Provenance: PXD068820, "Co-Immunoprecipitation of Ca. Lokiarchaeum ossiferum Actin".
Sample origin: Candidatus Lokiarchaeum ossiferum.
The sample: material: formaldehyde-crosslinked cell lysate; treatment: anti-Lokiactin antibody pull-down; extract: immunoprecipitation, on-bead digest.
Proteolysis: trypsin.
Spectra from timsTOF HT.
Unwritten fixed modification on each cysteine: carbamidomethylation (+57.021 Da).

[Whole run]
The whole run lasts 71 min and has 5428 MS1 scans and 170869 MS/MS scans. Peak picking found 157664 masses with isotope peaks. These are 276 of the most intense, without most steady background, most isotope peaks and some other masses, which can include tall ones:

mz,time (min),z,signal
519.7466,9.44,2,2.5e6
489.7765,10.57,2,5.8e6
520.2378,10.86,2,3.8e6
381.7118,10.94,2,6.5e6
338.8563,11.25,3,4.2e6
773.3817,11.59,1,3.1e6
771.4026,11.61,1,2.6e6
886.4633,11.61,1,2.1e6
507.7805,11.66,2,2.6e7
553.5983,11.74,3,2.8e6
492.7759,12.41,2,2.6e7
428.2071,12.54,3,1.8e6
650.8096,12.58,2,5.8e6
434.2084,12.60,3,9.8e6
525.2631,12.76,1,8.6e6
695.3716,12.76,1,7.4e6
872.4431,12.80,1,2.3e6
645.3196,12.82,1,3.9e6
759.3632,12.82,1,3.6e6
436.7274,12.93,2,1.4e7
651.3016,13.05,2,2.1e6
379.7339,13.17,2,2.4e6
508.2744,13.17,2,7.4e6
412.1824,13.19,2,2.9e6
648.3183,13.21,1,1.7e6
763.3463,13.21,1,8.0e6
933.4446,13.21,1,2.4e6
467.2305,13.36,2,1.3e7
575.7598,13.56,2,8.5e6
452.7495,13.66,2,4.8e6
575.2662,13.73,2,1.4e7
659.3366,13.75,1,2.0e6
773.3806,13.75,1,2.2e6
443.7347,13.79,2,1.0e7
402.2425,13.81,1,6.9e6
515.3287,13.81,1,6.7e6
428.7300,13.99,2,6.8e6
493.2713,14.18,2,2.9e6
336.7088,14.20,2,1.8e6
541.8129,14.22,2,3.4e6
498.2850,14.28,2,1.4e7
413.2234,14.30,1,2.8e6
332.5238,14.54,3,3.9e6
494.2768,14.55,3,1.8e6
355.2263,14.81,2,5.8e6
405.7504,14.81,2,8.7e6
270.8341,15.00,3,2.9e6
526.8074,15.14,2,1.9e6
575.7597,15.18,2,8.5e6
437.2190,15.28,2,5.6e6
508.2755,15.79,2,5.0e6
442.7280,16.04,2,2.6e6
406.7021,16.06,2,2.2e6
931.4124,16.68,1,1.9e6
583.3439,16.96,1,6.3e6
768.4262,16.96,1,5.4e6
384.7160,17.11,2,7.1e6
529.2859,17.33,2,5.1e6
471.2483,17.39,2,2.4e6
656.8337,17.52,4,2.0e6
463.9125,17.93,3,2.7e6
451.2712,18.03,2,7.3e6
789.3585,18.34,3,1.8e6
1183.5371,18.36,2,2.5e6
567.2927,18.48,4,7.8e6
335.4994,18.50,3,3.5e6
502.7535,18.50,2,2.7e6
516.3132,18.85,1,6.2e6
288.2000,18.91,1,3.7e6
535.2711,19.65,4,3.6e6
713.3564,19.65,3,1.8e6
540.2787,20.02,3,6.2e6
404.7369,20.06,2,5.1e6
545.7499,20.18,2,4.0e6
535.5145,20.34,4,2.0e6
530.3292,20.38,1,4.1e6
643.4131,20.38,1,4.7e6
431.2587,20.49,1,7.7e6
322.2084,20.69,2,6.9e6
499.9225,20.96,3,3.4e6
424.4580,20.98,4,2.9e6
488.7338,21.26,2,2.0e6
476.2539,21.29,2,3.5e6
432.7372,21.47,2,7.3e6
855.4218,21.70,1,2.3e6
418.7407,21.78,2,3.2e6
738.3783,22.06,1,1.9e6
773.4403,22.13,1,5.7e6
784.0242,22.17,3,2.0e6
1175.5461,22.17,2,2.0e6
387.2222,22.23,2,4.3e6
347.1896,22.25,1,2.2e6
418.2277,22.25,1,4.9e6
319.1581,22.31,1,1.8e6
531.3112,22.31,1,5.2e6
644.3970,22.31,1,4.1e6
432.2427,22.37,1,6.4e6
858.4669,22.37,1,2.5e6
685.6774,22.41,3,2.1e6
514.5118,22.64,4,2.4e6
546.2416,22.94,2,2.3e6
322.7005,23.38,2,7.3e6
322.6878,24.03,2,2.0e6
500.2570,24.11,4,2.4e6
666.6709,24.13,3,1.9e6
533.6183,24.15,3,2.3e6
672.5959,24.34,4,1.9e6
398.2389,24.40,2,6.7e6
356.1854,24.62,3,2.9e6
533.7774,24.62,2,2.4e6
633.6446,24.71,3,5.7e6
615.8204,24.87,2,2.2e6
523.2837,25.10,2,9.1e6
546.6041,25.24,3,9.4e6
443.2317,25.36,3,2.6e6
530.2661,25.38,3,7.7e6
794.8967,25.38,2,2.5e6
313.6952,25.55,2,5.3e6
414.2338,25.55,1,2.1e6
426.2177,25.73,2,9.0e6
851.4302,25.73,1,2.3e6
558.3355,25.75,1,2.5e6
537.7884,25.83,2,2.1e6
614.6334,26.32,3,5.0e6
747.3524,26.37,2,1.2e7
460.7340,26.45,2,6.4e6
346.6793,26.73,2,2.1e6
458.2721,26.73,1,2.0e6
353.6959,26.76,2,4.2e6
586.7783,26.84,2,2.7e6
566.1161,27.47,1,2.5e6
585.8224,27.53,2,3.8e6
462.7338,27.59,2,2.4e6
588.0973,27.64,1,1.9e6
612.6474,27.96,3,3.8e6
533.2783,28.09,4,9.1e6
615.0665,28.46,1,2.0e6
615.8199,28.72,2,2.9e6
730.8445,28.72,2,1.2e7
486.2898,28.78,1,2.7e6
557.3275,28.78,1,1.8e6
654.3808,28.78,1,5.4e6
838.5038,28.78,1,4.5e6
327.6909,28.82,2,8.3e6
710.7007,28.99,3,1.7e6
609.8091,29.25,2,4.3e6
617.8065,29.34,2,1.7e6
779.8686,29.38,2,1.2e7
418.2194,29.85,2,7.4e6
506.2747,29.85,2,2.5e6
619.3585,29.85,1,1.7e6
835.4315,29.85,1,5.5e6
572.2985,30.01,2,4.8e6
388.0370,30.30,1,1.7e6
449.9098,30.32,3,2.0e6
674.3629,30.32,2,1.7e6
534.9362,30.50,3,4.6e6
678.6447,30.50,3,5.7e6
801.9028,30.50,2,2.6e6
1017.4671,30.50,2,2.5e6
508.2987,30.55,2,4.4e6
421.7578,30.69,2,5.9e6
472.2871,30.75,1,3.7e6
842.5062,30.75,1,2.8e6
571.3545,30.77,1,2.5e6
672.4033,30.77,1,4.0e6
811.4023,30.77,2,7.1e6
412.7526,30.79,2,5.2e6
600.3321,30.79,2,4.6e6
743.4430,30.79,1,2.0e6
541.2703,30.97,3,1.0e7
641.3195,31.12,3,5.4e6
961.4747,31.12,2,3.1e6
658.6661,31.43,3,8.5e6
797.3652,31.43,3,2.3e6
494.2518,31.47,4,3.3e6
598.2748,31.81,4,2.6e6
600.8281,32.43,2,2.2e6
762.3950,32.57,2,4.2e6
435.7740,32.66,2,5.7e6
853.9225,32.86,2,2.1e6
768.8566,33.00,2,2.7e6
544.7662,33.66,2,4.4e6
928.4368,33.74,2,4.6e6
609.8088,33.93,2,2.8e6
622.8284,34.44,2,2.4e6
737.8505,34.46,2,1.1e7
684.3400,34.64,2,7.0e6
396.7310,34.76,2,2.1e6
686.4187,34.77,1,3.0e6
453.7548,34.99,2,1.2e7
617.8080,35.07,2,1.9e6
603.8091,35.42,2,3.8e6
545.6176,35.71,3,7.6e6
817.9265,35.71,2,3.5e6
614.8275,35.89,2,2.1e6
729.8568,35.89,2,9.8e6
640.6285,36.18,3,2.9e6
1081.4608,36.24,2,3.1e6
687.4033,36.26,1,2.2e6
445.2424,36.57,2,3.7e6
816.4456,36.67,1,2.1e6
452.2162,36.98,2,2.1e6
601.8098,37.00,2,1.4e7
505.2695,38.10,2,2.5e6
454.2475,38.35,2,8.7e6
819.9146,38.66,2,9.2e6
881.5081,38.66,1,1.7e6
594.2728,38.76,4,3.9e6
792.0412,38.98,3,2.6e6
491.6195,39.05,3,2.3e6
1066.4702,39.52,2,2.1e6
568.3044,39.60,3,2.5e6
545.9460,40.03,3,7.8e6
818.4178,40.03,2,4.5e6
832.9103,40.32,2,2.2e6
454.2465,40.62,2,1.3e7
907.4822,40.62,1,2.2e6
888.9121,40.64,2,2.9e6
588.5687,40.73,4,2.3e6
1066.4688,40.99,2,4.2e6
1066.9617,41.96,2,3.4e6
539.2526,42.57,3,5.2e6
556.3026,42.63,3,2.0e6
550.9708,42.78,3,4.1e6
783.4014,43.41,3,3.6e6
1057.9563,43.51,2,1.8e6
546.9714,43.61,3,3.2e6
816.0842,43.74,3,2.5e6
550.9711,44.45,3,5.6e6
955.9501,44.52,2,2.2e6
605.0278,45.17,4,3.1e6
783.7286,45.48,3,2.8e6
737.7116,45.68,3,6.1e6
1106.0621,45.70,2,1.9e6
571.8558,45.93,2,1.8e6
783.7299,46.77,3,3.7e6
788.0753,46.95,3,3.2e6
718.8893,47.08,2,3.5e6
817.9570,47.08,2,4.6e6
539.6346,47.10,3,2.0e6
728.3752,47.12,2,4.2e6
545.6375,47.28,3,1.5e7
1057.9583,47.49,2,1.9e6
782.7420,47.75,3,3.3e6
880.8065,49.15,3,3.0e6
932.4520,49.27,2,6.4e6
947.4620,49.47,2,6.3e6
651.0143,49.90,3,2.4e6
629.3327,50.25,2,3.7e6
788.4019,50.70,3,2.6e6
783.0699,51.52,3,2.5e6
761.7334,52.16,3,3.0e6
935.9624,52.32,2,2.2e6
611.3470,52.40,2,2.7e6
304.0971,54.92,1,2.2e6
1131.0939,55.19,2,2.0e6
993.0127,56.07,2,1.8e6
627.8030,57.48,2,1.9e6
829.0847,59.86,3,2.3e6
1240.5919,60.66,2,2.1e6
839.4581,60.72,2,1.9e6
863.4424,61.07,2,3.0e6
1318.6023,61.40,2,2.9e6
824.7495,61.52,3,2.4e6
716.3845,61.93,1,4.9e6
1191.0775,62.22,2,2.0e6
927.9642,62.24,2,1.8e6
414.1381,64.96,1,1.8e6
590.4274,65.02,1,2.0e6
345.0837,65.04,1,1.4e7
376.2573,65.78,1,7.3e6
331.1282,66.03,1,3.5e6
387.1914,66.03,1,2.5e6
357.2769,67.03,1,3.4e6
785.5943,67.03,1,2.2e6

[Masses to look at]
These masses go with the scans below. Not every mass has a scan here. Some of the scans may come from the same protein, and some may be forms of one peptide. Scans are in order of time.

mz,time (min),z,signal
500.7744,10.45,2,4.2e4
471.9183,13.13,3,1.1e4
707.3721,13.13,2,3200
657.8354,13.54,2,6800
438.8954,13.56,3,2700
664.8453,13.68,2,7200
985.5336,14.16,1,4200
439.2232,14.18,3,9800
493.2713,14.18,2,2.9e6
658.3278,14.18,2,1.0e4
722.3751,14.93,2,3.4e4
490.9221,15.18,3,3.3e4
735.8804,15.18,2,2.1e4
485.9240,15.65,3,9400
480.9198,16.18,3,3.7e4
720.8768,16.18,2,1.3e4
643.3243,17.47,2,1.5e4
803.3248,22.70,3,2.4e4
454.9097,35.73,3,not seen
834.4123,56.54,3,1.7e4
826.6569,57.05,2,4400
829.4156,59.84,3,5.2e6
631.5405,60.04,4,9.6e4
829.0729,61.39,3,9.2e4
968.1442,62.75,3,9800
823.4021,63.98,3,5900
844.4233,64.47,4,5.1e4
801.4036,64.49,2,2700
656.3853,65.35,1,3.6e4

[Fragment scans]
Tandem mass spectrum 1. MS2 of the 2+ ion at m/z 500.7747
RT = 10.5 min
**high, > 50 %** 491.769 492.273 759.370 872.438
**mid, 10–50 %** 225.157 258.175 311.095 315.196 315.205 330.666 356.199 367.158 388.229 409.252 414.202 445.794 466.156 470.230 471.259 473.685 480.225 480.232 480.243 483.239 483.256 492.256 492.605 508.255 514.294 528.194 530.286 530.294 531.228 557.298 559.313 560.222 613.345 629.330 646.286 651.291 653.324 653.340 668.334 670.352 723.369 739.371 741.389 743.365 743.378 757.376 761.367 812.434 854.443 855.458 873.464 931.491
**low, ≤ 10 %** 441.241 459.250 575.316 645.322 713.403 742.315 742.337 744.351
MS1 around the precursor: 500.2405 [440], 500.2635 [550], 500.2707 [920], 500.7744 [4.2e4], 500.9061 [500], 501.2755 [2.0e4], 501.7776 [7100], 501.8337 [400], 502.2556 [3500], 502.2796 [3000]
What it could be:
1. KLNDAQAP[+15.9949]K - 75%
Protein: Immunoglobulin G-binding protein A (spa, P38507, Staphylococcus aureus), a common contaminant, if the peptide is right
Interpreted peaks: {"y4": 459.25, "y5 +A": 530.29, "y6 +D": 645.32, "y7 +N": 759.37, "y8 +L": 872.44, "b4": 471.26, "b6 +AQ": 670.35, "b7 +A": 741.39, "b8 +P[+15.9949]": 854.44, "y7-NH3": 742.34, "b2-NH3": 225.16, "b6-NH3": 653.32, "b7-H2O": 723.37, "parent-H2O^2": 491.77, "parent-NH3^2": 492.26, "internal LNDA": 414.20, "parent-H2O^2+i": 492.27}

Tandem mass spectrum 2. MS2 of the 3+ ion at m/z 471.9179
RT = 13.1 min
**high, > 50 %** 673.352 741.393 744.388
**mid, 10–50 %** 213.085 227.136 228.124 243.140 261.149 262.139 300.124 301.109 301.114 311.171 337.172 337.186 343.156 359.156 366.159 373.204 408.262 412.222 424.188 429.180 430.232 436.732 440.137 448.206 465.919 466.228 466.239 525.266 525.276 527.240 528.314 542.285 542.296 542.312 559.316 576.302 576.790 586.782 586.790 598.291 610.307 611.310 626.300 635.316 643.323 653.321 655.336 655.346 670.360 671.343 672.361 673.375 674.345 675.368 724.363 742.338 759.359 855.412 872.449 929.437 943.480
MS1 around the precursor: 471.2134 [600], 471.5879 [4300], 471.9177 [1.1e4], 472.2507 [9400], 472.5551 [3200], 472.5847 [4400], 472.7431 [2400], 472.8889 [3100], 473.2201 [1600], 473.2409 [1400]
What it could be:
1. KLNDAQAPKADN[+0.9840]K - 99%
Protein: Immunoglobulin G-binding protein A (spa, P38507, Staphylococcus aureus), a common contaminant
Interpreted peaks: {"y2 +N[+0.9840]K": 262.14, "y4 +AD": 448.21, "y5 +K": 576.30, "y6 +P": 673.35, "y6^2": 337.19, "y7 +A": 744.39, "y8 +Q": 872.45, "y8^2": 436.73, "y9 +A": 943.48, "y11^2 +ND": 586.78, "y12^2 +L": 643.32, "b5": 542.30, "b6 +Q": 670.36, "b7 +A": 741.39, "y3-H2O": 359.16, "y6-H2O": 655.34, "y8-NH3": 855.41, "b5-NH3": 525.27, "b6-NH3": 653.32, "b7-NH3": 724.36, "parent-H2O^3": 465.92, "parent-NH3^3": 466.24, "internal NDA": 301.11, "internal PKAD": 412.22}

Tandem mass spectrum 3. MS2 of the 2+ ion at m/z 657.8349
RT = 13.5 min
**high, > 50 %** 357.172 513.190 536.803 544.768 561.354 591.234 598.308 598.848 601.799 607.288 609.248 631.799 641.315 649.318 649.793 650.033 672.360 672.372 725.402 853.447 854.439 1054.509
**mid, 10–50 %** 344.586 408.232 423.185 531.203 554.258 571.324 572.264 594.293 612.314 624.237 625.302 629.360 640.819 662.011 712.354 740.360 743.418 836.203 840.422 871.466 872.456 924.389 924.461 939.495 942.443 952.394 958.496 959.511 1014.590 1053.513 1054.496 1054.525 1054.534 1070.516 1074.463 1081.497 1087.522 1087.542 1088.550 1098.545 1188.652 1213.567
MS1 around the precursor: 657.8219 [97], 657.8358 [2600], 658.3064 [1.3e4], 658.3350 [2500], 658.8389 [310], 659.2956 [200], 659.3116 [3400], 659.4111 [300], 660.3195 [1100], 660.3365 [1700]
What it could be:
1. LNESQAPKADNK - 99%
Protein: Immunoglobulin G-binding protein A (spa, P38507, Staphylococcus aureus), a common contaminant
Interpreted peaks: {"y6": 672.37, "y7 +A": 743.42, "y8 +Q": 871.47, "y9 +S": 958.50, "y10 +E": 1087.54, "b3 +LNE": 357.17, "b5 +SQ": 572.26, "b7 +AP": 740.36, "b9 +KA": 939.50, "b10 +D": 1054.51, "y7-H2O": 725.40, "y8-H2O": 853.45, "y8-NH3": 854.44, "y10-NH3": 1070.52, "b5-H2O": 554.26, "b6-H2O": 625.30, "parent-NH3^2": 649.32}

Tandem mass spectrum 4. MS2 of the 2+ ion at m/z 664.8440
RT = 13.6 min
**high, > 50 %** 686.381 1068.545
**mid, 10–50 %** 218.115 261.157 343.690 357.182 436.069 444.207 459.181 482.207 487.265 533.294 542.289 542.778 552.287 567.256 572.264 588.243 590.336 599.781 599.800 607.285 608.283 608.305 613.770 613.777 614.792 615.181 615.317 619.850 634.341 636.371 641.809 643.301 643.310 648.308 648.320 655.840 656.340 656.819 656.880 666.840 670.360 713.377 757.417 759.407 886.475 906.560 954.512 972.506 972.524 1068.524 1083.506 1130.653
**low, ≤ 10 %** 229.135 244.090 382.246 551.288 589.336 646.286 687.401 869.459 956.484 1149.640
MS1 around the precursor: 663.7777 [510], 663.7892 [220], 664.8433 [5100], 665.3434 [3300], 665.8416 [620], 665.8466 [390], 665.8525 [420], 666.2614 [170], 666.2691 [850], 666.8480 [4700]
Compared with scan 3, the neutral mass is about 14.02 Da heavier. The peaks in common include scan 3's b5. Shifted by that mass: scan 3's b10 to 1068.52, y6 to 686.38, y9 to 972.51.
What it could be:
1. LNESQAPK[+14.0157]ADNK - 55%
2. LNESQAPKAD[+14.0157]NK - 35%
The site of the modification is ambiguous.
Protein: Immunoglobulin G-binding protein A (spa, P38507, Staphylococcus aureus), a common contaminant
Interpreted peaks, assuming the first: {"y2 +NK": 261.16, "y5 +K[+14.0157]AD": 589.34, "y6 +P": 686.38, "y6^2": 343.69, "y7 +A": 757.42, "y9 +SQ": 972.51, "y10^2 +E": 551.29, "y11^2 +N": 608.31, "b3 +LNE": 357.18, "b4 +S": 444.21, "b5 +Q": 572.26, "b6 +A": 643.30, "b10": 1068.52, "y9-H2O": 954.51, "y11-NH3^2": 599.78, "parent-H2O^2": 655.84, "internal APK[+14.0157]A": 382.25, "internal NESQ": 459.18, "parent-H2O^2+i": 656.34}

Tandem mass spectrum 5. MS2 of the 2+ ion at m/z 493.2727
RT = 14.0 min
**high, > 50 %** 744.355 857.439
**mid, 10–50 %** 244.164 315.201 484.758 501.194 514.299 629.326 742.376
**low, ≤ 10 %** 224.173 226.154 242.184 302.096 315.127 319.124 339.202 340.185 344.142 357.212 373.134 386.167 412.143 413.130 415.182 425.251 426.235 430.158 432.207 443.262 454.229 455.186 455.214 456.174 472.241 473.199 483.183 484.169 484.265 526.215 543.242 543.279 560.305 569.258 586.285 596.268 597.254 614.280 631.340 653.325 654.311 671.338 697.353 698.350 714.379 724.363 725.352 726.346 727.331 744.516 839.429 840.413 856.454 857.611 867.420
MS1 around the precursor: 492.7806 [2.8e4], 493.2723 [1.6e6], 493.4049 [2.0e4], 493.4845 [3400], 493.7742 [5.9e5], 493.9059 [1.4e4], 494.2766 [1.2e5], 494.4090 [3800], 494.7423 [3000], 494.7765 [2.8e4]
What it could be:
1. KLN[+0.9840]DAQAPK - 99%
Protein: Immunoglobulin G-binding protein A (spa, P38507, Staphylococcus aureus), a common contaminant
Interpreted peaks: {"y2 +PK": 244.16, "y3 +A": 315.20, "y4 +Q": 443.26, "y5 +A": 514.30, "y6 +D": 629.33, "y7 +N[+0.9840]": 744.36, "y8 +L": 857.44, "b2 +KL": 242.18, "b3 +N[+0.9840]": 357.21, "b4 +D": 472.24, "b5 +A": 543.28, "b6 +Q": 671.34, "b7 +A": 742.38, "b8 +P": 839.43, "y2-H2O": 226.15, "y4-H2O": 425.25, "y4-NH3": 426.24, "y7-H2O": 726.35, "y7-NH3": 727.33, "y8-NH3": 840.41, "b2-H2O": 224.17, "b3-H2O": 339.20, "b3-NH3": 340.19, "b4-H2O": 454.23, "b4-NH3": 455.21, "b6-H2O": 653.33, "b6-NH3": 654.31, "b7-H2O": 724.36, "b7-NH3": 725.35, "a7": 714.38, "parent-H2O^2": 484.27, "parent-NH3^2": 484.76, "internal N[+0.9840]DA": 302.10, "internal DAQA": 386.17, "internal LN[+0.9840]DA": 415.18, "internal N[+0.9840]DAQ": 430.16}

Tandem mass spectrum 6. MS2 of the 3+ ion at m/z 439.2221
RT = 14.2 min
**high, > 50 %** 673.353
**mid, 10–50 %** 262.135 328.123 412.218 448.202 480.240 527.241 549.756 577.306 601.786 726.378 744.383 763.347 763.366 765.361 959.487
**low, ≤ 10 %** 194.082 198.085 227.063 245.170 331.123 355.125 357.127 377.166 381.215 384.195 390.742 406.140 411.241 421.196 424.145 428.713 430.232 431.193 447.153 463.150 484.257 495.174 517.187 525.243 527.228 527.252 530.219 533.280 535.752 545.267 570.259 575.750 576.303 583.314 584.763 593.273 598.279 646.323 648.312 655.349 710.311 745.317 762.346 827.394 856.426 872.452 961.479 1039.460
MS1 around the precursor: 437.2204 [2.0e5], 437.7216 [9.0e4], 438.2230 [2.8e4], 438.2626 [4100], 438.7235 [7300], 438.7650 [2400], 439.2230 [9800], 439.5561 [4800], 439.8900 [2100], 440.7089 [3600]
Compared with scan 3, the neutral mass is about 0.99 Da heavier. Shifted by that mass: scan 3's y6 to 673.35, y8 to 872.45, y9 to 959.49.
What it could be:
1. LNESQAPKADN[+0.9840]K - 99%
Protein: Immunoglobulin G-binding protein A (spa, P38507, Staphylococcus aureus), a common contaminant
Interpreted peaks: {"y2 +N[+0.9840]K": 262.14, "y3 +D": 377.17, "y4 +A": 448.20, "y5 +K": 576.30, "y6 +P": 673.35, "y7 +A": 744.38, "y8 +Q": 872.45, "y9 +S": 959.49, "y9^2": 480.24, "y11^2 +NE": 601.79, "y6-H2O": 655.35, "y7-H2O": 726.38, "y10-H2O^2": 535.75, "y11-NH3^2": 593.27, "internal NES": 331.12, "internal PKAD": 412.22}

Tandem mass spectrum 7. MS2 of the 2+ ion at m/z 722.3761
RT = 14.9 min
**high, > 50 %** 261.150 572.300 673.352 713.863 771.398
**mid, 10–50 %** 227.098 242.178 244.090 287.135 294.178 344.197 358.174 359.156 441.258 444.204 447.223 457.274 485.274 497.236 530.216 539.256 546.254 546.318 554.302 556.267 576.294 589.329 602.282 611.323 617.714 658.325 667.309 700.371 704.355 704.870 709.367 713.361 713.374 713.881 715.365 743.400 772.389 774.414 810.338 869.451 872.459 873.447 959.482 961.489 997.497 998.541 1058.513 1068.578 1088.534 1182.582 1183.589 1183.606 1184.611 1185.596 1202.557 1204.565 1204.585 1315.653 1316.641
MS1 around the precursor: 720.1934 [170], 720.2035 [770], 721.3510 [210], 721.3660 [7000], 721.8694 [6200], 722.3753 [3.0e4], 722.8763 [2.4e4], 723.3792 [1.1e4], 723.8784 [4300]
What it could be: unidentified

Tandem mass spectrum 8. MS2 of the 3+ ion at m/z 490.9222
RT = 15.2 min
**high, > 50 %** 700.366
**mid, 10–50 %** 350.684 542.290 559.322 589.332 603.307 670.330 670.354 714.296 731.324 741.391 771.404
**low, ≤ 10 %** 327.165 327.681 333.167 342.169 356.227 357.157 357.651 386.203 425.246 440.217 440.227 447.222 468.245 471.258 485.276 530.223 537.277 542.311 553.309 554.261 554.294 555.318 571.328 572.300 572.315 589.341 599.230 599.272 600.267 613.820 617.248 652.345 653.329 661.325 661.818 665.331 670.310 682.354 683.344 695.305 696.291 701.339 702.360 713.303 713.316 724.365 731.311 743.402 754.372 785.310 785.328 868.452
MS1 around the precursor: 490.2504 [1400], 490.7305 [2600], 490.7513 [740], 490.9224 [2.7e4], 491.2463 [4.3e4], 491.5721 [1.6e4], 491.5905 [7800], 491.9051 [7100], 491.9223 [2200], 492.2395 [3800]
What it could be:
1. KLNESQAPK[+27.9949]ADNK - 85%
2. KLNESQAPKADNK[+27.9949] - 5%
The site of the modification is ambiguous.
Protein: Immunoglobulin G-binding protein A (spa, P38507, Staphylococcus aureus), a common contaminant
Interpreted peaks, assuming the first: {"y4": 447.22, "y5 +K[+27.9949]": 603.31, "b3 +KLN": 356.23, "b4 +E": 485.28, "b5 +S": 572.30, "b6 +Q": 700.37, "b6^2": 350.68, "b7 +A": 771.40, "b7^2": 386.20, "b8 +P": 868.45, "b4-NH3": 468.25, "b5-H2O": 554.29, "b6-H2O": 682.35, "b6-NH3": 683.34, "b6-NH3^2": 342.17, "b7-NH3": 754.37, "a7": 743.40, "internal PK[+27.9949]AD": 440.22, "internal PK[+27.9949]ADN": 554.26}

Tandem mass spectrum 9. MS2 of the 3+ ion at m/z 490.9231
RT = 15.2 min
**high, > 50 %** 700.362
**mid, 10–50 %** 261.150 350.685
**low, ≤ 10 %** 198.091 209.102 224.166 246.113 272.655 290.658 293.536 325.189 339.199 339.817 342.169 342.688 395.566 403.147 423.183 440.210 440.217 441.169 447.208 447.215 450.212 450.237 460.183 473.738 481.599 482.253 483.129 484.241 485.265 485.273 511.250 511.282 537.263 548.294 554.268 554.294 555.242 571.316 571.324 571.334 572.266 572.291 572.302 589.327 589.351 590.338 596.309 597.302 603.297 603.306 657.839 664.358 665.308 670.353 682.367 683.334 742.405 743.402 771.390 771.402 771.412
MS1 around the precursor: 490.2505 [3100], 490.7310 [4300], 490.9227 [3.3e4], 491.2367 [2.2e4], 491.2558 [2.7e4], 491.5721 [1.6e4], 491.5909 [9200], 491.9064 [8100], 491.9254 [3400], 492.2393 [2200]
The same precursor as scan 8 and at about the same time. The peaks in common include that scan's b4, b5, b6, b6^2, b7, y4 and y5.
What it could be:
1. KLNESQAPK[+27.9949]ADNK - 85%
Protein: Immunoglobulin G-binding protein A (spa, P38507, Staphylococcus aureus), a common contaminant
Interpreted peaks: {"y4": 447.22, "y5 +K[+27.9949]": 603.31, "y8^2 +QAP": 450.24, "b4": 485.27, "b5 +S": 572.30, "b6 +Q": 700.36, "b6^2": 350.69, "b7 +A": 771.40, "b10^2 +PK[+27.9949]A": 548.29, "b3-NH3": 339.20, "b5-H2O": 554.29, "b6-NH3": 683.33, "b6-NH3^2": 342.17, "b11-NH3^2": 597.30, "a7": 743.40, "internal APK[+27.9949]": 325.19, "internal PK[+27.9949]AD": 440.22}

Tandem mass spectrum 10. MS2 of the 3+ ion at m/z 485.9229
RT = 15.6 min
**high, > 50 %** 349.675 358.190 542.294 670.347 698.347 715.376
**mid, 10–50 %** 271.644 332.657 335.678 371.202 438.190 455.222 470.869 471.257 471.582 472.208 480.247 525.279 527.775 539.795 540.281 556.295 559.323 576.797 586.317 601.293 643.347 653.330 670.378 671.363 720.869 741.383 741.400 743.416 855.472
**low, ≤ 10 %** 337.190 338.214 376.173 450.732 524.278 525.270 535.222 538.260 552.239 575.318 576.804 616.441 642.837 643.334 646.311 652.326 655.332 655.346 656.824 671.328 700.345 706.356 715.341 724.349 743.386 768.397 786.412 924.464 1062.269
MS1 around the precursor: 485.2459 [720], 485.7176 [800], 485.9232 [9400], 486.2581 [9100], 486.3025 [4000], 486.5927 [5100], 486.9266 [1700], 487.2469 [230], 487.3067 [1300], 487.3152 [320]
What it could be:
1. KLNDAQAPKADNK[+43.0058] - 35%
Protein: Immunoglobulin G-binding protein A (spa, P38507, Staphylococcus aureus), a common contaminant, if the peptide is right
Interpreted peaks: {"y6": 715.38, "y6^2": 358.19, "y7 +A": 786.41, "b4": 471.26, "b5 +A": 542.29, "b6 +Q": 670.35, "b6^2": 335.68, "b7 +A": 741.38, "b7^2": 371.20, "b11^2": 576.80, "y4-H2O": 472.21, "y5-NH3": 601.29, "y6-NH3": 698.35, "y6-NH3^2": 349.68, "y7-H2O": 768.40, "y12-H2O^2": 655.33, "b3-H2O": 338.21, "b5-H2O": 524.28, "b5-NH3": 525.27, "b6-NH3": 653.33, "parent-NH3^3": 480.25}

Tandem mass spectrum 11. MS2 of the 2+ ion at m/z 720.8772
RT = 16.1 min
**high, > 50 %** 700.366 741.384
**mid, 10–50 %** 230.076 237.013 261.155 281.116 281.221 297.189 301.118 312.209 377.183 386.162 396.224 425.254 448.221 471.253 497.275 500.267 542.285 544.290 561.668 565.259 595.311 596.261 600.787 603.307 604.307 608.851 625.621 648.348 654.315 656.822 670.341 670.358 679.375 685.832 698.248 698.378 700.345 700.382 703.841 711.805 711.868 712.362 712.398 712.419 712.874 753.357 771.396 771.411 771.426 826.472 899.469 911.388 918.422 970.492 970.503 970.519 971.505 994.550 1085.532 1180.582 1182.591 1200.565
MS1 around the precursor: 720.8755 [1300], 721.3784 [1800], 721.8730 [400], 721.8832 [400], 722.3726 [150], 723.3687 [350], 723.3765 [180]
Against scan 2, the neutral mass is about 27.01 Da heavier. Shared peaks include scan 2's b5, b6 and b7. Moved by the same mass: that scan's y5 to 603.31, y6 to 700.37, y7 to 771.40, y8 to 899.47, y9 to 970.49.
What it could be:
1. KLNDAQAPK[+27.9949]ADNK - 90%
Protein: Immunoglobulin G-binding protein A (spa, P38507, Staphylococcus aureus), a common contaminant
Interpreted peaks: {"y2 +NK": 261.16, "y5 +K[+27.9949]AD": 603.31, "y6 +P": 700.37, "y7 +A": 771.40, "y8 +Q": 899.47, "y9 +A": 970.49, "y10 +D": 1085.53, "y12^2 +LN": 656.82, "b4": 471.25, "b5 +A": 542.29, "b6 +Q": 670.36, "b7 +A": 741.38, "b9 +PK[+27.9949]": 994.55, "b11 +AD": 1180.58, "parent-H2O^2": 711.87, "parent-NH3^2": 712.36, "internal APK[+27.9949]A": 396.22}

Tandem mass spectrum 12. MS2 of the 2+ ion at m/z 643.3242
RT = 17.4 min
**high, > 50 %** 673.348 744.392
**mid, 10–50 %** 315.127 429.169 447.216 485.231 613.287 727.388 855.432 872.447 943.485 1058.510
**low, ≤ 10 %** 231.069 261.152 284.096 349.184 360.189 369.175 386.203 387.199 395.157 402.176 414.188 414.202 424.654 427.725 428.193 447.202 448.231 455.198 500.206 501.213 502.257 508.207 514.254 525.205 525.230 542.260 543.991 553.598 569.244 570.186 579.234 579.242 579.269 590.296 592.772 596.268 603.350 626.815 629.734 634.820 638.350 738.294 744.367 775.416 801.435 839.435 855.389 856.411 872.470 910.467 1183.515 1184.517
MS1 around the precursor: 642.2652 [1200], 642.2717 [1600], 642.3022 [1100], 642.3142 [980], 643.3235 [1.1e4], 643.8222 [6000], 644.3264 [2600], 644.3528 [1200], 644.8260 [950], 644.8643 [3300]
What it could be: unassigned

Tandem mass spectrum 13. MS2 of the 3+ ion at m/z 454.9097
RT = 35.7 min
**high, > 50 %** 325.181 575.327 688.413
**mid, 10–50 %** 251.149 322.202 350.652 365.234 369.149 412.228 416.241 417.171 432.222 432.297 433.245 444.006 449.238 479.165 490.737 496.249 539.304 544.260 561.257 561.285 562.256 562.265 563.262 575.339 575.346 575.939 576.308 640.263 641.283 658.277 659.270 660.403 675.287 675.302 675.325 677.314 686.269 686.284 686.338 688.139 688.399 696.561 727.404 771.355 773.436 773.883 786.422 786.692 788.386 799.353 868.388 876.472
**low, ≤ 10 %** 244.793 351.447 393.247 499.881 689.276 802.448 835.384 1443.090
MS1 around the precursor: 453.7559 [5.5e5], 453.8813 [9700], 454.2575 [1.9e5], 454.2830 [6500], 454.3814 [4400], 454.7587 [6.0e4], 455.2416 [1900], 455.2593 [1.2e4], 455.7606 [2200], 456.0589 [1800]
What it could be:
1. LHLPNLNEEQR - 99%
Protein: Immunoglobulin G-binding protein A (spa, P38507, Staphylococcus aureus), a common contaminant
Interpreted peaks: {"y3 +EQR": 432.22, "y4 +E": 561.26, "y5 +N": 675.30, "y6 +L": 788.39, "b2 +LH": 251.15, "b5 +LPN": 575.33, "b6 +L": 688.41, "b7 +N": 802.45, "y5-NH3": 658.28, "y6-NH3": 771.36, "parent-NH3^3": 449.24}

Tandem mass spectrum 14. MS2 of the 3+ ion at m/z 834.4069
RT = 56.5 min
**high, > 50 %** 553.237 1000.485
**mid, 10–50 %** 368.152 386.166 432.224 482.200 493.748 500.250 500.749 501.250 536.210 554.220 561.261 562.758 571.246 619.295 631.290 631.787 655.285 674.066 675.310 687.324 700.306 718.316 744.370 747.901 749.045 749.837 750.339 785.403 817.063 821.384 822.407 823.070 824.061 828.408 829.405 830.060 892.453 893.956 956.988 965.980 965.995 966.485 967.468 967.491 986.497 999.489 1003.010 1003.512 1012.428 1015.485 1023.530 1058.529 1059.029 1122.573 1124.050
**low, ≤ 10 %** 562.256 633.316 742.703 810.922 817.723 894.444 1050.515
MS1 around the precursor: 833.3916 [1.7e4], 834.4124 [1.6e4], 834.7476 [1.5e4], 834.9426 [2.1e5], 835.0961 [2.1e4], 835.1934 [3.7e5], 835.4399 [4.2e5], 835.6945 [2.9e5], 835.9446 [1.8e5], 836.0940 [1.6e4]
Relative to scan 13, this peptide measures about 1138.49 Da heavier. Shared peaks include scan 13's y3, y4 and y5.
What it could be:
1. EQQNAFYEILH[+15.9949]LPNLNEEQR - 65%
Protein: Immunoglobulin G-binding protein A (spa, P38507, Staphylococcus aureus), a common contaminant, if the peptide is right
Interpreted peaks: {"y3 +EQR": 432.22, "y4 +E": 561.26, "y5 +N": 675.31, "y8 +PNL": 999.49, "y8^2": 500.25, "y10^2 +H[+15.9949]L": 633.32, "y13^2 +EIL": 810.92, "y14^2 +Y": 892.45, "y15^2 +F": 965.98, "y17^2 +NA": 1058.53, "y18^2 +Q": 1122.57, "b3 +EQQ": 386.17, "b5 +NA": 571.25, "b6 +F": 718.32, "y15-H2O^2": 956.99, "b3-H2O": 368.15, "b4-H2O": 482.20, "b5-H2O": 553.24, "b5-NH3": 554.22, "b6-H2O": 700.31, "parent-H2O^3": 828.41, "y8^2+i": 500.75, "y8^2+2i": 501.25, "y15^2+i": 966.49, "y17^2+i": 1059.03}

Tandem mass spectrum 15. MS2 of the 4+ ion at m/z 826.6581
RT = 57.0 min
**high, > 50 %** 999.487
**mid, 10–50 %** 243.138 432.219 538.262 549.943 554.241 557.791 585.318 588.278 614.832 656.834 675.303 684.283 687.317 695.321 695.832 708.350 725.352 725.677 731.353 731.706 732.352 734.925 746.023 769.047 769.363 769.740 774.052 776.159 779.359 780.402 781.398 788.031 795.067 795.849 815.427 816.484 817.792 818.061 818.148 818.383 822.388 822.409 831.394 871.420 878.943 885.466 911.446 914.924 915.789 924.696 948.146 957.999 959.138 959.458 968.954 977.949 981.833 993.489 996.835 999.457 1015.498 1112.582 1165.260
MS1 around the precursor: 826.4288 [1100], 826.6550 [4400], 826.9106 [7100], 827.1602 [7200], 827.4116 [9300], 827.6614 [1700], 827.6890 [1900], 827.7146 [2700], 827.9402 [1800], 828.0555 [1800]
What it could be:
1. ADNKFNKEQQN[+0.9840]AFYEILHLPNLNEEQR - 35%
2. ADNKFNKEQQ[+0.9840]NAFYEILHLPNLNEEQR - 35%
3. ADNKFNKEQQNAFYEILHLPNLNEEQR via the M+1 peak - 5%
4. ADN[+0.9840]KFNKEQQNAFYEILHLPNLNEEQR - 5%
Protein: Immunoglobulin G-binding protein A (spa, P38507, Staphylococcus aureus), a common contaminant, if the peptide is right
Interpreted peaks, assuming the first: {"y3 +EQR": 432.22, "y5 +NE": 675.30, "y8 +PNL": 999.49, "y9 +L": 1112.58, "y15^2": 958.00, "y16^2 +A": 993.49, "y23^3": 959.14, "b9^2": 538.26, "b12^2 +QN[+0.9840]A": 695.32, "b15^2 +FYE": 914.92, "b18^3 +ILH": 731.35, "b19^3 +L": 769.05, "parent-NH3^4": 822.41}

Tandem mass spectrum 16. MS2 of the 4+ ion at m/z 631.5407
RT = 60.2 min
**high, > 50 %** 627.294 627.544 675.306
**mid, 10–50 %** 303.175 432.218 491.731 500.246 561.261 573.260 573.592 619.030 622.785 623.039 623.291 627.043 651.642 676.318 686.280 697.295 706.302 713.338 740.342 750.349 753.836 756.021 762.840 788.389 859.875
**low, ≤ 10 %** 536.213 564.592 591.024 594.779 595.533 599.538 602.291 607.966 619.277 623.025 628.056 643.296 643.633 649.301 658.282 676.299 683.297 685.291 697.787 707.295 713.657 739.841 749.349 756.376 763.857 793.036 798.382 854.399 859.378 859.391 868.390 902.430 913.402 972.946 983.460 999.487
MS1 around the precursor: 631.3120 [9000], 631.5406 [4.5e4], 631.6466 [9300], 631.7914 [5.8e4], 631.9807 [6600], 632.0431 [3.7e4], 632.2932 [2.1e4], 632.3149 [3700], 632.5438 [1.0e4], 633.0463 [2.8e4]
What it could be: no peptide assigned

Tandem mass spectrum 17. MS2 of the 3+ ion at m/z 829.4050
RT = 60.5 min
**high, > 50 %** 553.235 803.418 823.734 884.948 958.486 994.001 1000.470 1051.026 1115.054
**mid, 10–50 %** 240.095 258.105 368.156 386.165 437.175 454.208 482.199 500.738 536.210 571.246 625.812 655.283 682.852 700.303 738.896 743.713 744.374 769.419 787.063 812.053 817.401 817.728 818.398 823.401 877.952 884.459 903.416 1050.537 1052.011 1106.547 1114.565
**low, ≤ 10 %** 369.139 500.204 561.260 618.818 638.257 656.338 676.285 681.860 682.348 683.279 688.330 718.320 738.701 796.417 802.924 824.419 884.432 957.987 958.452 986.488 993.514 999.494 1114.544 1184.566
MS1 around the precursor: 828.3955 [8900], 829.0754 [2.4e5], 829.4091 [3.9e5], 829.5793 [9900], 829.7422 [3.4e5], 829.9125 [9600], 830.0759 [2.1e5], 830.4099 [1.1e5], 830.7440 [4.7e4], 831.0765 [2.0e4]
What it could be:
1. EQQNAFYEILHLPNLN[+0.9840]EEQR - 85%
2. EQQNAFYEILHLPNLNEEQ[+0.9840]R - 5%
3. EQQNAFYEILHLPN[+0.9840]LNEEQR - 5%
The site of the modification is ambiguous.
Protein: Immunoglobulin G-binding protein A (spa, P38507, Staphylococcus aureus), a common contaminant
Interpreted peaks, assuming the first: {"y4": 561.26, "y5 +N[+0.9840]": 676.29, "y7 +NL": 903.42, "y8 +P": 1000.47, "y8^2": 500.74, "y10^2 +HL": 625.81, "y11^2 +L": 682.35, "y12^2 +I": 738.90, "y13^2 +E": 803.42, "y14^2 +Y": 884.95, "y15^2 +F": 958.49, "y16^2 +A": 994.00, "y17^2 +N": 1051.03, "y18^2 +Q": 1115.05, "b2 +EQ": 258.11, "b3 +Q": 386.17, "b4 +N": 500.20, "b5 +A": 571.25, "b6 +F": 718.32, "y18-NH3^2": 1106.55, "b2-H2O": 240.10, "b3-H2O": 368.16, "b3-NH3": 369.14, "b4-H2O": 482.20, "b5-H2O": 553.24, "b6-H2O": 700.30, "parent-H2O^3": 823.40, "parent-NH3^3": 823.73}

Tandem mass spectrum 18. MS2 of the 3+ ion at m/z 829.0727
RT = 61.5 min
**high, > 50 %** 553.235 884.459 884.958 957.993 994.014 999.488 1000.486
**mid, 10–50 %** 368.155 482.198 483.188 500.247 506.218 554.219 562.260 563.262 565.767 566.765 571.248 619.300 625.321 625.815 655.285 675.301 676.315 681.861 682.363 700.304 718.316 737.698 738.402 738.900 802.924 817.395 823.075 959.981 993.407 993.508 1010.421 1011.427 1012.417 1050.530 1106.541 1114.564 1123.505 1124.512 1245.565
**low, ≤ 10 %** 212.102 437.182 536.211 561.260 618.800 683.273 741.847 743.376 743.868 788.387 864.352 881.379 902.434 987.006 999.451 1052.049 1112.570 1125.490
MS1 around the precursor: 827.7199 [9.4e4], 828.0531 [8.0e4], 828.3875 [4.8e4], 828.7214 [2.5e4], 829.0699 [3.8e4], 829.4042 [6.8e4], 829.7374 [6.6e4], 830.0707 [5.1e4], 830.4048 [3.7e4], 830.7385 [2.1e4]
Relative to scan 17, this peptide measures about 1.00 Da lighter. Recurring here: scan 17's b5, b6 and y4. Shifted by that mass, divided by the ion's charge: that scan's y5 to 675.30, y7 to 902.43, y8 to 999.49, y8^2 to 500.25, y10^2 to 625.32.
What it could be:
1. EQQNAFYEILHLPNLNEEQR - 99%
Protein: Immunoglobulin G-binding protein A (spa, P38507, Staphylococcus aureus), a common contaminant
Interpreted peaks: {"y4": 561.26, "y5 +N": 675.30, "y6 +L": 788.39, "y7 +N": 902.43, "y8 +P": 999.49, "y8^2": 500.25, "y9 +L": 1112.57, "y10^2 +H": 625.32, "y11^2 +L": 681.86, "y12^2 +I": 738.40, "y13^2 +E": 802.92, "y14^2 +Y": 884.46, "y15^2 +F": 957.99, "y16^2 +A": 993.51, "y17^2 +N": 1050.53, "y18^2 +Q": 1114.56, "y18^3": 743.38, "b5": 571.25, "b6 +F": 718.32, "b7 +Y": 881.38, "b8 +E": 1010.42, "b9 +I": 1123.51, "b12^2 +LHL": 743.87, "b3-H2O": 368.16, "b4-H2O": 482.20, "b4-NH3": 483.19, "b5-H2O": 553.24, "b5-NH3": 554.22, "b6-H2O": 700.30, "b7-NH3": 864.35, "parent-H2O^3": 823.08, "internal PN": 212.10, "y11^2+i": 682.36, "y12^2+i": 738.90, "y14^2+i": 884.96, "y16^2+i": 994.01, "y8+i": 1000.49, "b8+i": 1011.43, "b9+i": 1124.51}

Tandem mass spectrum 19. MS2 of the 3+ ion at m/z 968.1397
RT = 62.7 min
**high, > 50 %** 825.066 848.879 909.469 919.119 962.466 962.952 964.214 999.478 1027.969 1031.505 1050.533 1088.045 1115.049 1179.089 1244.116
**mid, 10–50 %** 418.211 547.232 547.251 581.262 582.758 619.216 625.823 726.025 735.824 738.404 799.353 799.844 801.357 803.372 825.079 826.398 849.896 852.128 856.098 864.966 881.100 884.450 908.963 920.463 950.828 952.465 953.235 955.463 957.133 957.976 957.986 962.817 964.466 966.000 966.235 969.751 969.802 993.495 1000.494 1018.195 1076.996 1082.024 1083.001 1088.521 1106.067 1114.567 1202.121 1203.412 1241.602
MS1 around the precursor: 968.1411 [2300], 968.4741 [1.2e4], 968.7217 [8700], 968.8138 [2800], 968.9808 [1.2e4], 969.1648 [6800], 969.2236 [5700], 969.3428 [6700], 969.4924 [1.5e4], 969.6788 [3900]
What it could be:
1. FNK[+27.9949]EQQNAFYEILHLPNLNEEQR - 40%
Protein: Immunoglobulin G-binding protein A (spa, P38507, Staphylococcus aureus), a common contaminant, if the peptide is right
Interpreted peaks: {"y8": 999.48, "y12^2": 738.40, "y14^2 +YE": 884.45, "y15^2 +F": 957.99, "y16^2 +A": 993.50, "y17^2 +N": 1050.53, "y21^3": 881.10, "y22^3 +N": 919.12, "b3 +FNK[+27.9949]": 418.21, "b4 +E": 547.25, "b6 +QQ": 803.37, "b15^2": 952.47, "b18^2 +PNL": 1114.57, "b18-NH3^2": 1106.07, "parent-NH3^3": 962.47}

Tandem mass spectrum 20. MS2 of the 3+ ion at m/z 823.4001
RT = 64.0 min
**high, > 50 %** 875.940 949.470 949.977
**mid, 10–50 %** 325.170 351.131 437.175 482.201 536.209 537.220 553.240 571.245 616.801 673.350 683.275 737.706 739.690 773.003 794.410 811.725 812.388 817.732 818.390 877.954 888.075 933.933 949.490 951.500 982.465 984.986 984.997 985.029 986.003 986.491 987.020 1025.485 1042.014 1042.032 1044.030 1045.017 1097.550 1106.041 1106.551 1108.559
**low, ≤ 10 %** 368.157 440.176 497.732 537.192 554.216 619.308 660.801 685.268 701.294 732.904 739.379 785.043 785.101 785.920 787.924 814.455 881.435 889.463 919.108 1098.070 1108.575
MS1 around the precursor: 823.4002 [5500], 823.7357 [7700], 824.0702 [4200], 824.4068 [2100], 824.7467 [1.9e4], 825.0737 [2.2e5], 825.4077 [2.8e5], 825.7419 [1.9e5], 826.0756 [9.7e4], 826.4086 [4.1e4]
What it could be:
1. EQQNAFYEILHLPN[-17.0265]LNEEQR - 15%
2. EQQNAFYEILHLPNLN[-17.0265]EEQR - 15%
3. EQQNAFYEILHLPNLNEEQ[-17.0265]R - 10%
The site of the modification is ambiguous.
Protein: Immunoglobulin G-binding protein A (spa, P38507, Staphylococcus aureus), a common contaminant, if the peptide is right
Interpreted peaks, assuming the first: {"y8": 982.47, "y10^2 +HL": 616.80, "y11^2 +L": 673.35, "y13^2 +EI": 794.41, "y14^2 +Y": 875.94, "y15^2 +F": 949.47, "y16^2 +A": 985.00, "y17^2 +N": 1042.01, "y18^2 +Q": 1106.04, "b5": 571.25, "b3-H2O": 368.16, "b4-H2O": 482.20, "b5-H2O": 553.24, "b5-NH3": 554.22, "b6-NH3": 701.29, "parent-NH3^3": 817.73, "y15^2+i": 949.98, "y18^2+i": 1106.55}

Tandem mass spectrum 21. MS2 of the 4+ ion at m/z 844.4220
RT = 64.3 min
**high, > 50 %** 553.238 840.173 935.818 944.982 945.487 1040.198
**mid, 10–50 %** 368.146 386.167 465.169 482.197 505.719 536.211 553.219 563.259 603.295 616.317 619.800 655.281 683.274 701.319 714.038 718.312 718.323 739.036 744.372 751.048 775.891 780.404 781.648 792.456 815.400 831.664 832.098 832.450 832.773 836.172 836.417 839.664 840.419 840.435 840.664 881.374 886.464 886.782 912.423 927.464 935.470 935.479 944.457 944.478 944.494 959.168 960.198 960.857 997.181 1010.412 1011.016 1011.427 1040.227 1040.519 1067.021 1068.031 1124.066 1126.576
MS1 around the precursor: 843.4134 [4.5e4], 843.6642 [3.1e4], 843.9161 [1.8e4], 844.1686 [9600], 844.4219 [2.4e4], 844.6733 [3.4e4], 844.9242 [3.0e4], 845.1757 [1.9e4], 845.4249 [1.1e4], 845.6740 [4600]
What it could be:
1. EQQNAFYEILHLPN[+0.9840]LNEEQRN[+0.9840]GFIQSLK - 25%
2. EQQNAFYEILHLPNLN[+0.9840]EEQRN[+0.9840]GFIQSLK - 25%
3. EQQNAFYEILHLPNLNEEQ[+0.9840]RN[+0.9840]GFIQSLK - 20%
The site of the modification is ambiguous.
Protein: Immunoglobulin G-binding protein A (spa, P38507, Staphylococcus aureus), a common contaminant, if the peptide is right
Interpreted peaks, assuming the first: {"y7": 792.46, "y16^2": 944.98, "y19^2 +LHL": 1126.58, "y21^3 +EI": 832.10, "y22^3 +Y": 886.46, "y23^3 +F": 935.48, "y24^3 +A": 959.17, "y25^3 +N": 997.18, "b3 +EQQ": 386.17, "b6 +NAF": 718.31, "b7 +Y": 881.37, "b8 +E": 1010.41, "b4-H2O": 482.20, "b5-H2O": 553.24, "parent-NH3^4": 840.17, "parent-NH3^4+i": 840.42, "parent-NH3^4+2i": 840.66, "y23^3+i": 935.82, "y16^2+i": 945.49}

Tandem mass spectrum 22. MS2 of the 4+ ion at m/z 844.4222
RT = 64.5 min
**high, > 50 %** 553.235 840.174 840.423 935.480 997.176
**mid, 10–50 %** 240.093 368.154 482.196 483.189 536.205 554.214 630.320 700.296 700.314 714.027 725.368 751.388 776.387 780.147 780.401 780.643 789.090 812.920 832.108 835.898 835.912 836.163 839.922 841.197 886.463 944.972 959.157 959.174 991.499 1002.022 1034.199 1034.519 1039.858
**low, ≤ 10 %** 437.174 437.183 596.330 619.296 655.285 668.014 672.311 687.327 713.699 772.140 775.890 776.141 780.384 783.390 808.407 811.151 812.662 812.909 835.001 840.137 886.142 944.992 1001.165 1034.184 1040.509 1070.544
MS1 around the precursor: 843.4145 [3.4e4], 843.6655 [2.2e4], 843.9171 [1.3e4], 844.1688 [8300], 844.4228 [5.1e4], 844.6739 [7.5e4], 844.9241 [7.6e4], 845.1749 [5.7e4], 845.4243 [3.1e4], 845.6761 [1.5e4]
What it could be:
1. EQQNAFYEILHLPNLN[+0.9840]EEQRN[+0.9840]GFIQSLK - 35%
2. EQQNAFYEILHLPN[+0.9840]LNEEQRN[+0.9840]GFIQSLK - 30%
3. EQQNAFYEILHLPNLN[+0.9840]EEQRNGFIQ[+0.9840]SLK - 5%
4. EQQNAFYEILHLPN[+0.9840]LNEEQRNGFIQ[+0.9840]SLK - 5%
The site of the modification is ambiguous.
Protein: Immunoglobulin G-binding protein A (spa, P38507, Staphylococcus aureus), a common contaminant, if the peptide is right
Interpreted peaks, assuming the first: {"y10^2": 596.33, "y12^2 +EE": 725.37, "y16^2": 944.97, "y16^3": 630.32, "y17^3 +L": 668.01, "y18^3 +H": 713.70, "y19^3 +L": 751.39, "y20^3 +I": 789.09, "y21^3 +E": 832.11, "y22^3 +Y": 886.46, "y23^3 +F": 935.48, "y24^3 +A": 959.16, "y25^3 +N": 997.18, "y26^3 +Q": 1039.86, "y26^4": 780.15, "b11^2": 687.33, "b3-H2O": 368.15, "b4-H2O": 482.20, "b4-NH3": 483.19, "b5-H2O": 553.24, "b5-NH3": 554.21, "b6-H2O": 700.30, "b13-H2O^2": 783.39, "b14-H2O^2": 840.42, "parent-H2O^4": 839.92, "parent-NH3^4": 840.17, "y18^3+i": 714.03, "y26^4+i": 780.40}

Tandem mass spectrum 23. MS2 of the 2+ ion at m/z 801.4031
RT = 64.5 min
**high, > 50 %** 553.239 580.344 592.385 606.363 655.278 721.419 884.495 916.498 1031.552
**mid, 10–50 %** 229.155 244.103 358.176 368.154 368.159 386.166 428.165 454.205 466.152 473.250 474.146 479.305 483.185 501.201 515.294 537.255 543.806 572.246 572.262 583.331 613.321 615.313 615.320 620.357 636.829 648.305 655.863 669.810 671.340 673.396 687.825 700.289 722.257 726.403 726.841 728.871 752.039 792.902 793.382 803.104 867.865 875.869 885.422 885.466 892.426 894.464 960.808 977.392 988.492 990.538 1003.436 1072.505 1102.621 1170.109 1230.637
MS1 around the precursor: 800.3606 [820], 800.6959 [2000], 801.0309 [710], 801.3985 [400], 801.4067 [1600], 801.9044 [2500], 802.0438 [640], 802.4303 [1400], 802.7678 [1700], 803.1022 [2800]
What it could be:
1. EQQNAFYEILHLP - 99%
Protein: Immunoglobulin G-binding protein A (spa, P38507, Staphylococcus aureus), a common contaminant
Interpreted peaks: {"y2 +LP": 229.16, "y4 +LH": 479.31, "y5 +I": 592.39, "y6 +E": 721.42, "y7 +Y": 884.50, "y8 +F": 1031.55, "b3 +EQQ": 386.17, "b3-H2O": 368.15, "b4-NH3": 483.19, "b5-H2O": 553.24, "a3": 358.18, "parent-NH3^2": 792.90}

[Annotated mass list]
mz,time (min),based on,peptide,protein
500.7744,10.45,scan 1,KLNDAQAP[+15.9949]K (uncertain),"spa of Staphylococcus aureus, a contaminant, if the peptide is right"
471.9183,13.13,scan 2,KLNDAQAPKADN[+0.9840]K,"spa of Staphylococcus aureus, a contaminant"
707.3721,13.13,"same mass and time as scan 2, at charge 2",KLNDAQAPKADN[+0.9840]K,"spa of Staphylococcus aureus, a contaminant"
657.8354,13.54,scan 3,LNESQAPKADNK,"spa of Staphylococcus aureus, a contaminant"
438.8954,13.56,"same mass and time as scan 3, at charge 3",LNESQAPKADNK,"spa of Staphylococcus aureus, a contaminant"
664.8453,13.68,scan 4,LNESQAPK[+14.0157]ADNK (site uncertain),"spa of Staphylococcus aureus, a contaminant"
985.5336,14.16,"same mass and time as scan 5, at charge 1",KLN[+0.9840]DAQAPK,"spa of Staphylococcus aureus, a contaminant"
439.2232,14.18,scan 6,LNESQAPKADN[+0.9840]K,"spa of Staphylococcus aureus, a contaminant"
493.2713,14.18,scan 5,KLN[+0.9840]DAQAPK,"spa of Staphylococcus aureus, a contaminant"
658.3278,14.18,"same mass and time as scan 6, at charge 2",LNESQAPKADN[+0.9840]K,"spa of Staphylococcus aureus, a contaminant"
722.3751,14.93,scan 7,unknown,-
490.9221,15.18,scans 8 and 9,KLNESQAPK[+27.9949]ADNK,"spa of Staphylococcus aureus, a contaminant"
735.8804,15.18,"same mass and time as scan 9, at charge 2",KLNESQAPK[+27.9949]ADNK,"spa of Staphylococcus aureus, a contaminant"
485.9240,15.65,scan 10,KLNDAQAPKADNK[+43.0058] (only a guess),"spa of Staphylococcus aureus, a contaminant, if the peptide is right"
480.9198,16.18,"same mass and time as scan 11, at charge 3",KLNDAQAPK[+27.9949]ADNK,"spa of Staphylococcus aureus, a contaminant"
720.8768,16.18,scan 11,KLNDAQAPK[+27.9949]ADNK,"spa of Staphylococcus aureus, a contaminant"
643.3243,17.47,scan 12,unknown,-
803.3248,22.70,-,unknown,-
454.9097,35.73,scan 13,LHLPNLNEEQR,"spa of Staphylococcus aureus, a contaminant"
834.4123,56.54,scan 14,EQQNAFYEILH[+15.9949]LPNLNEEQR (uncertain),"spa of Staphylococcus aureus, a contaminant, if the peptide is right"
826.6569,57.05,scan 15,ADNKFNKEQQN[+0.9840]AFYEILHLPNLNEEQR (only a guess),"spa of Staphylococcus aureus, a contaminant, if the peptide is right"
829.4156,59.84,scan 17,EQQNAFYEILHLPNLN[+0.9840]EEQR (site uncertain),"spa of Staphylococcus aureus, a contaminant"
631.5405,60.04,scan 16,unknown,-
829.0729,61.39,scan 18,EQQNAFYEILHLPNLNEEQR,"spa of Staphylococcus aureus, a contaminant"
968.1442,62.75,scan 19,FNK[+27.9949]EQQNAFYEILHLPNLNEEQR (only a guess),"spa of Staphylococcus aureus, a contaminant, if the peptide is right"
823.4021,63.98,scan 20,EQQNAFYEILHLPN[-17.0265]LNEEQR (only a guess),"spa of Staphylococcus aureus, a contaminant, if the peptide is right"
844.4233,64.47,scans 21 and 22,EQQNAFYEILHLPNLN[+0.9840]EEQRN[+0.9840]GFIQSLK (only a guess),"spa of Staphylococcus aureus, a contaminant, if the peptide is right"
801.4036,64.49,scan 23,EQQNAFYEILHLP,"spa of Staphylococcus aureus, a contaminant"
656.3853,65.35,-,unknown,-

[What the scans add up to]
- Scans 2, 3, 4, 5, 6, 8, 9, 11, 13, 17, 18 and 23: 7 peptides of Immunoglobulin G-binding protein A (spa, P38507, Staphylococcus aureus), a common contaminant. These scans cover residues 203-215, 219-238 and 261-273 of its 508 residues. Scans 1, 10, 14, 15, 19, 20, 21 and 22 may belong here too.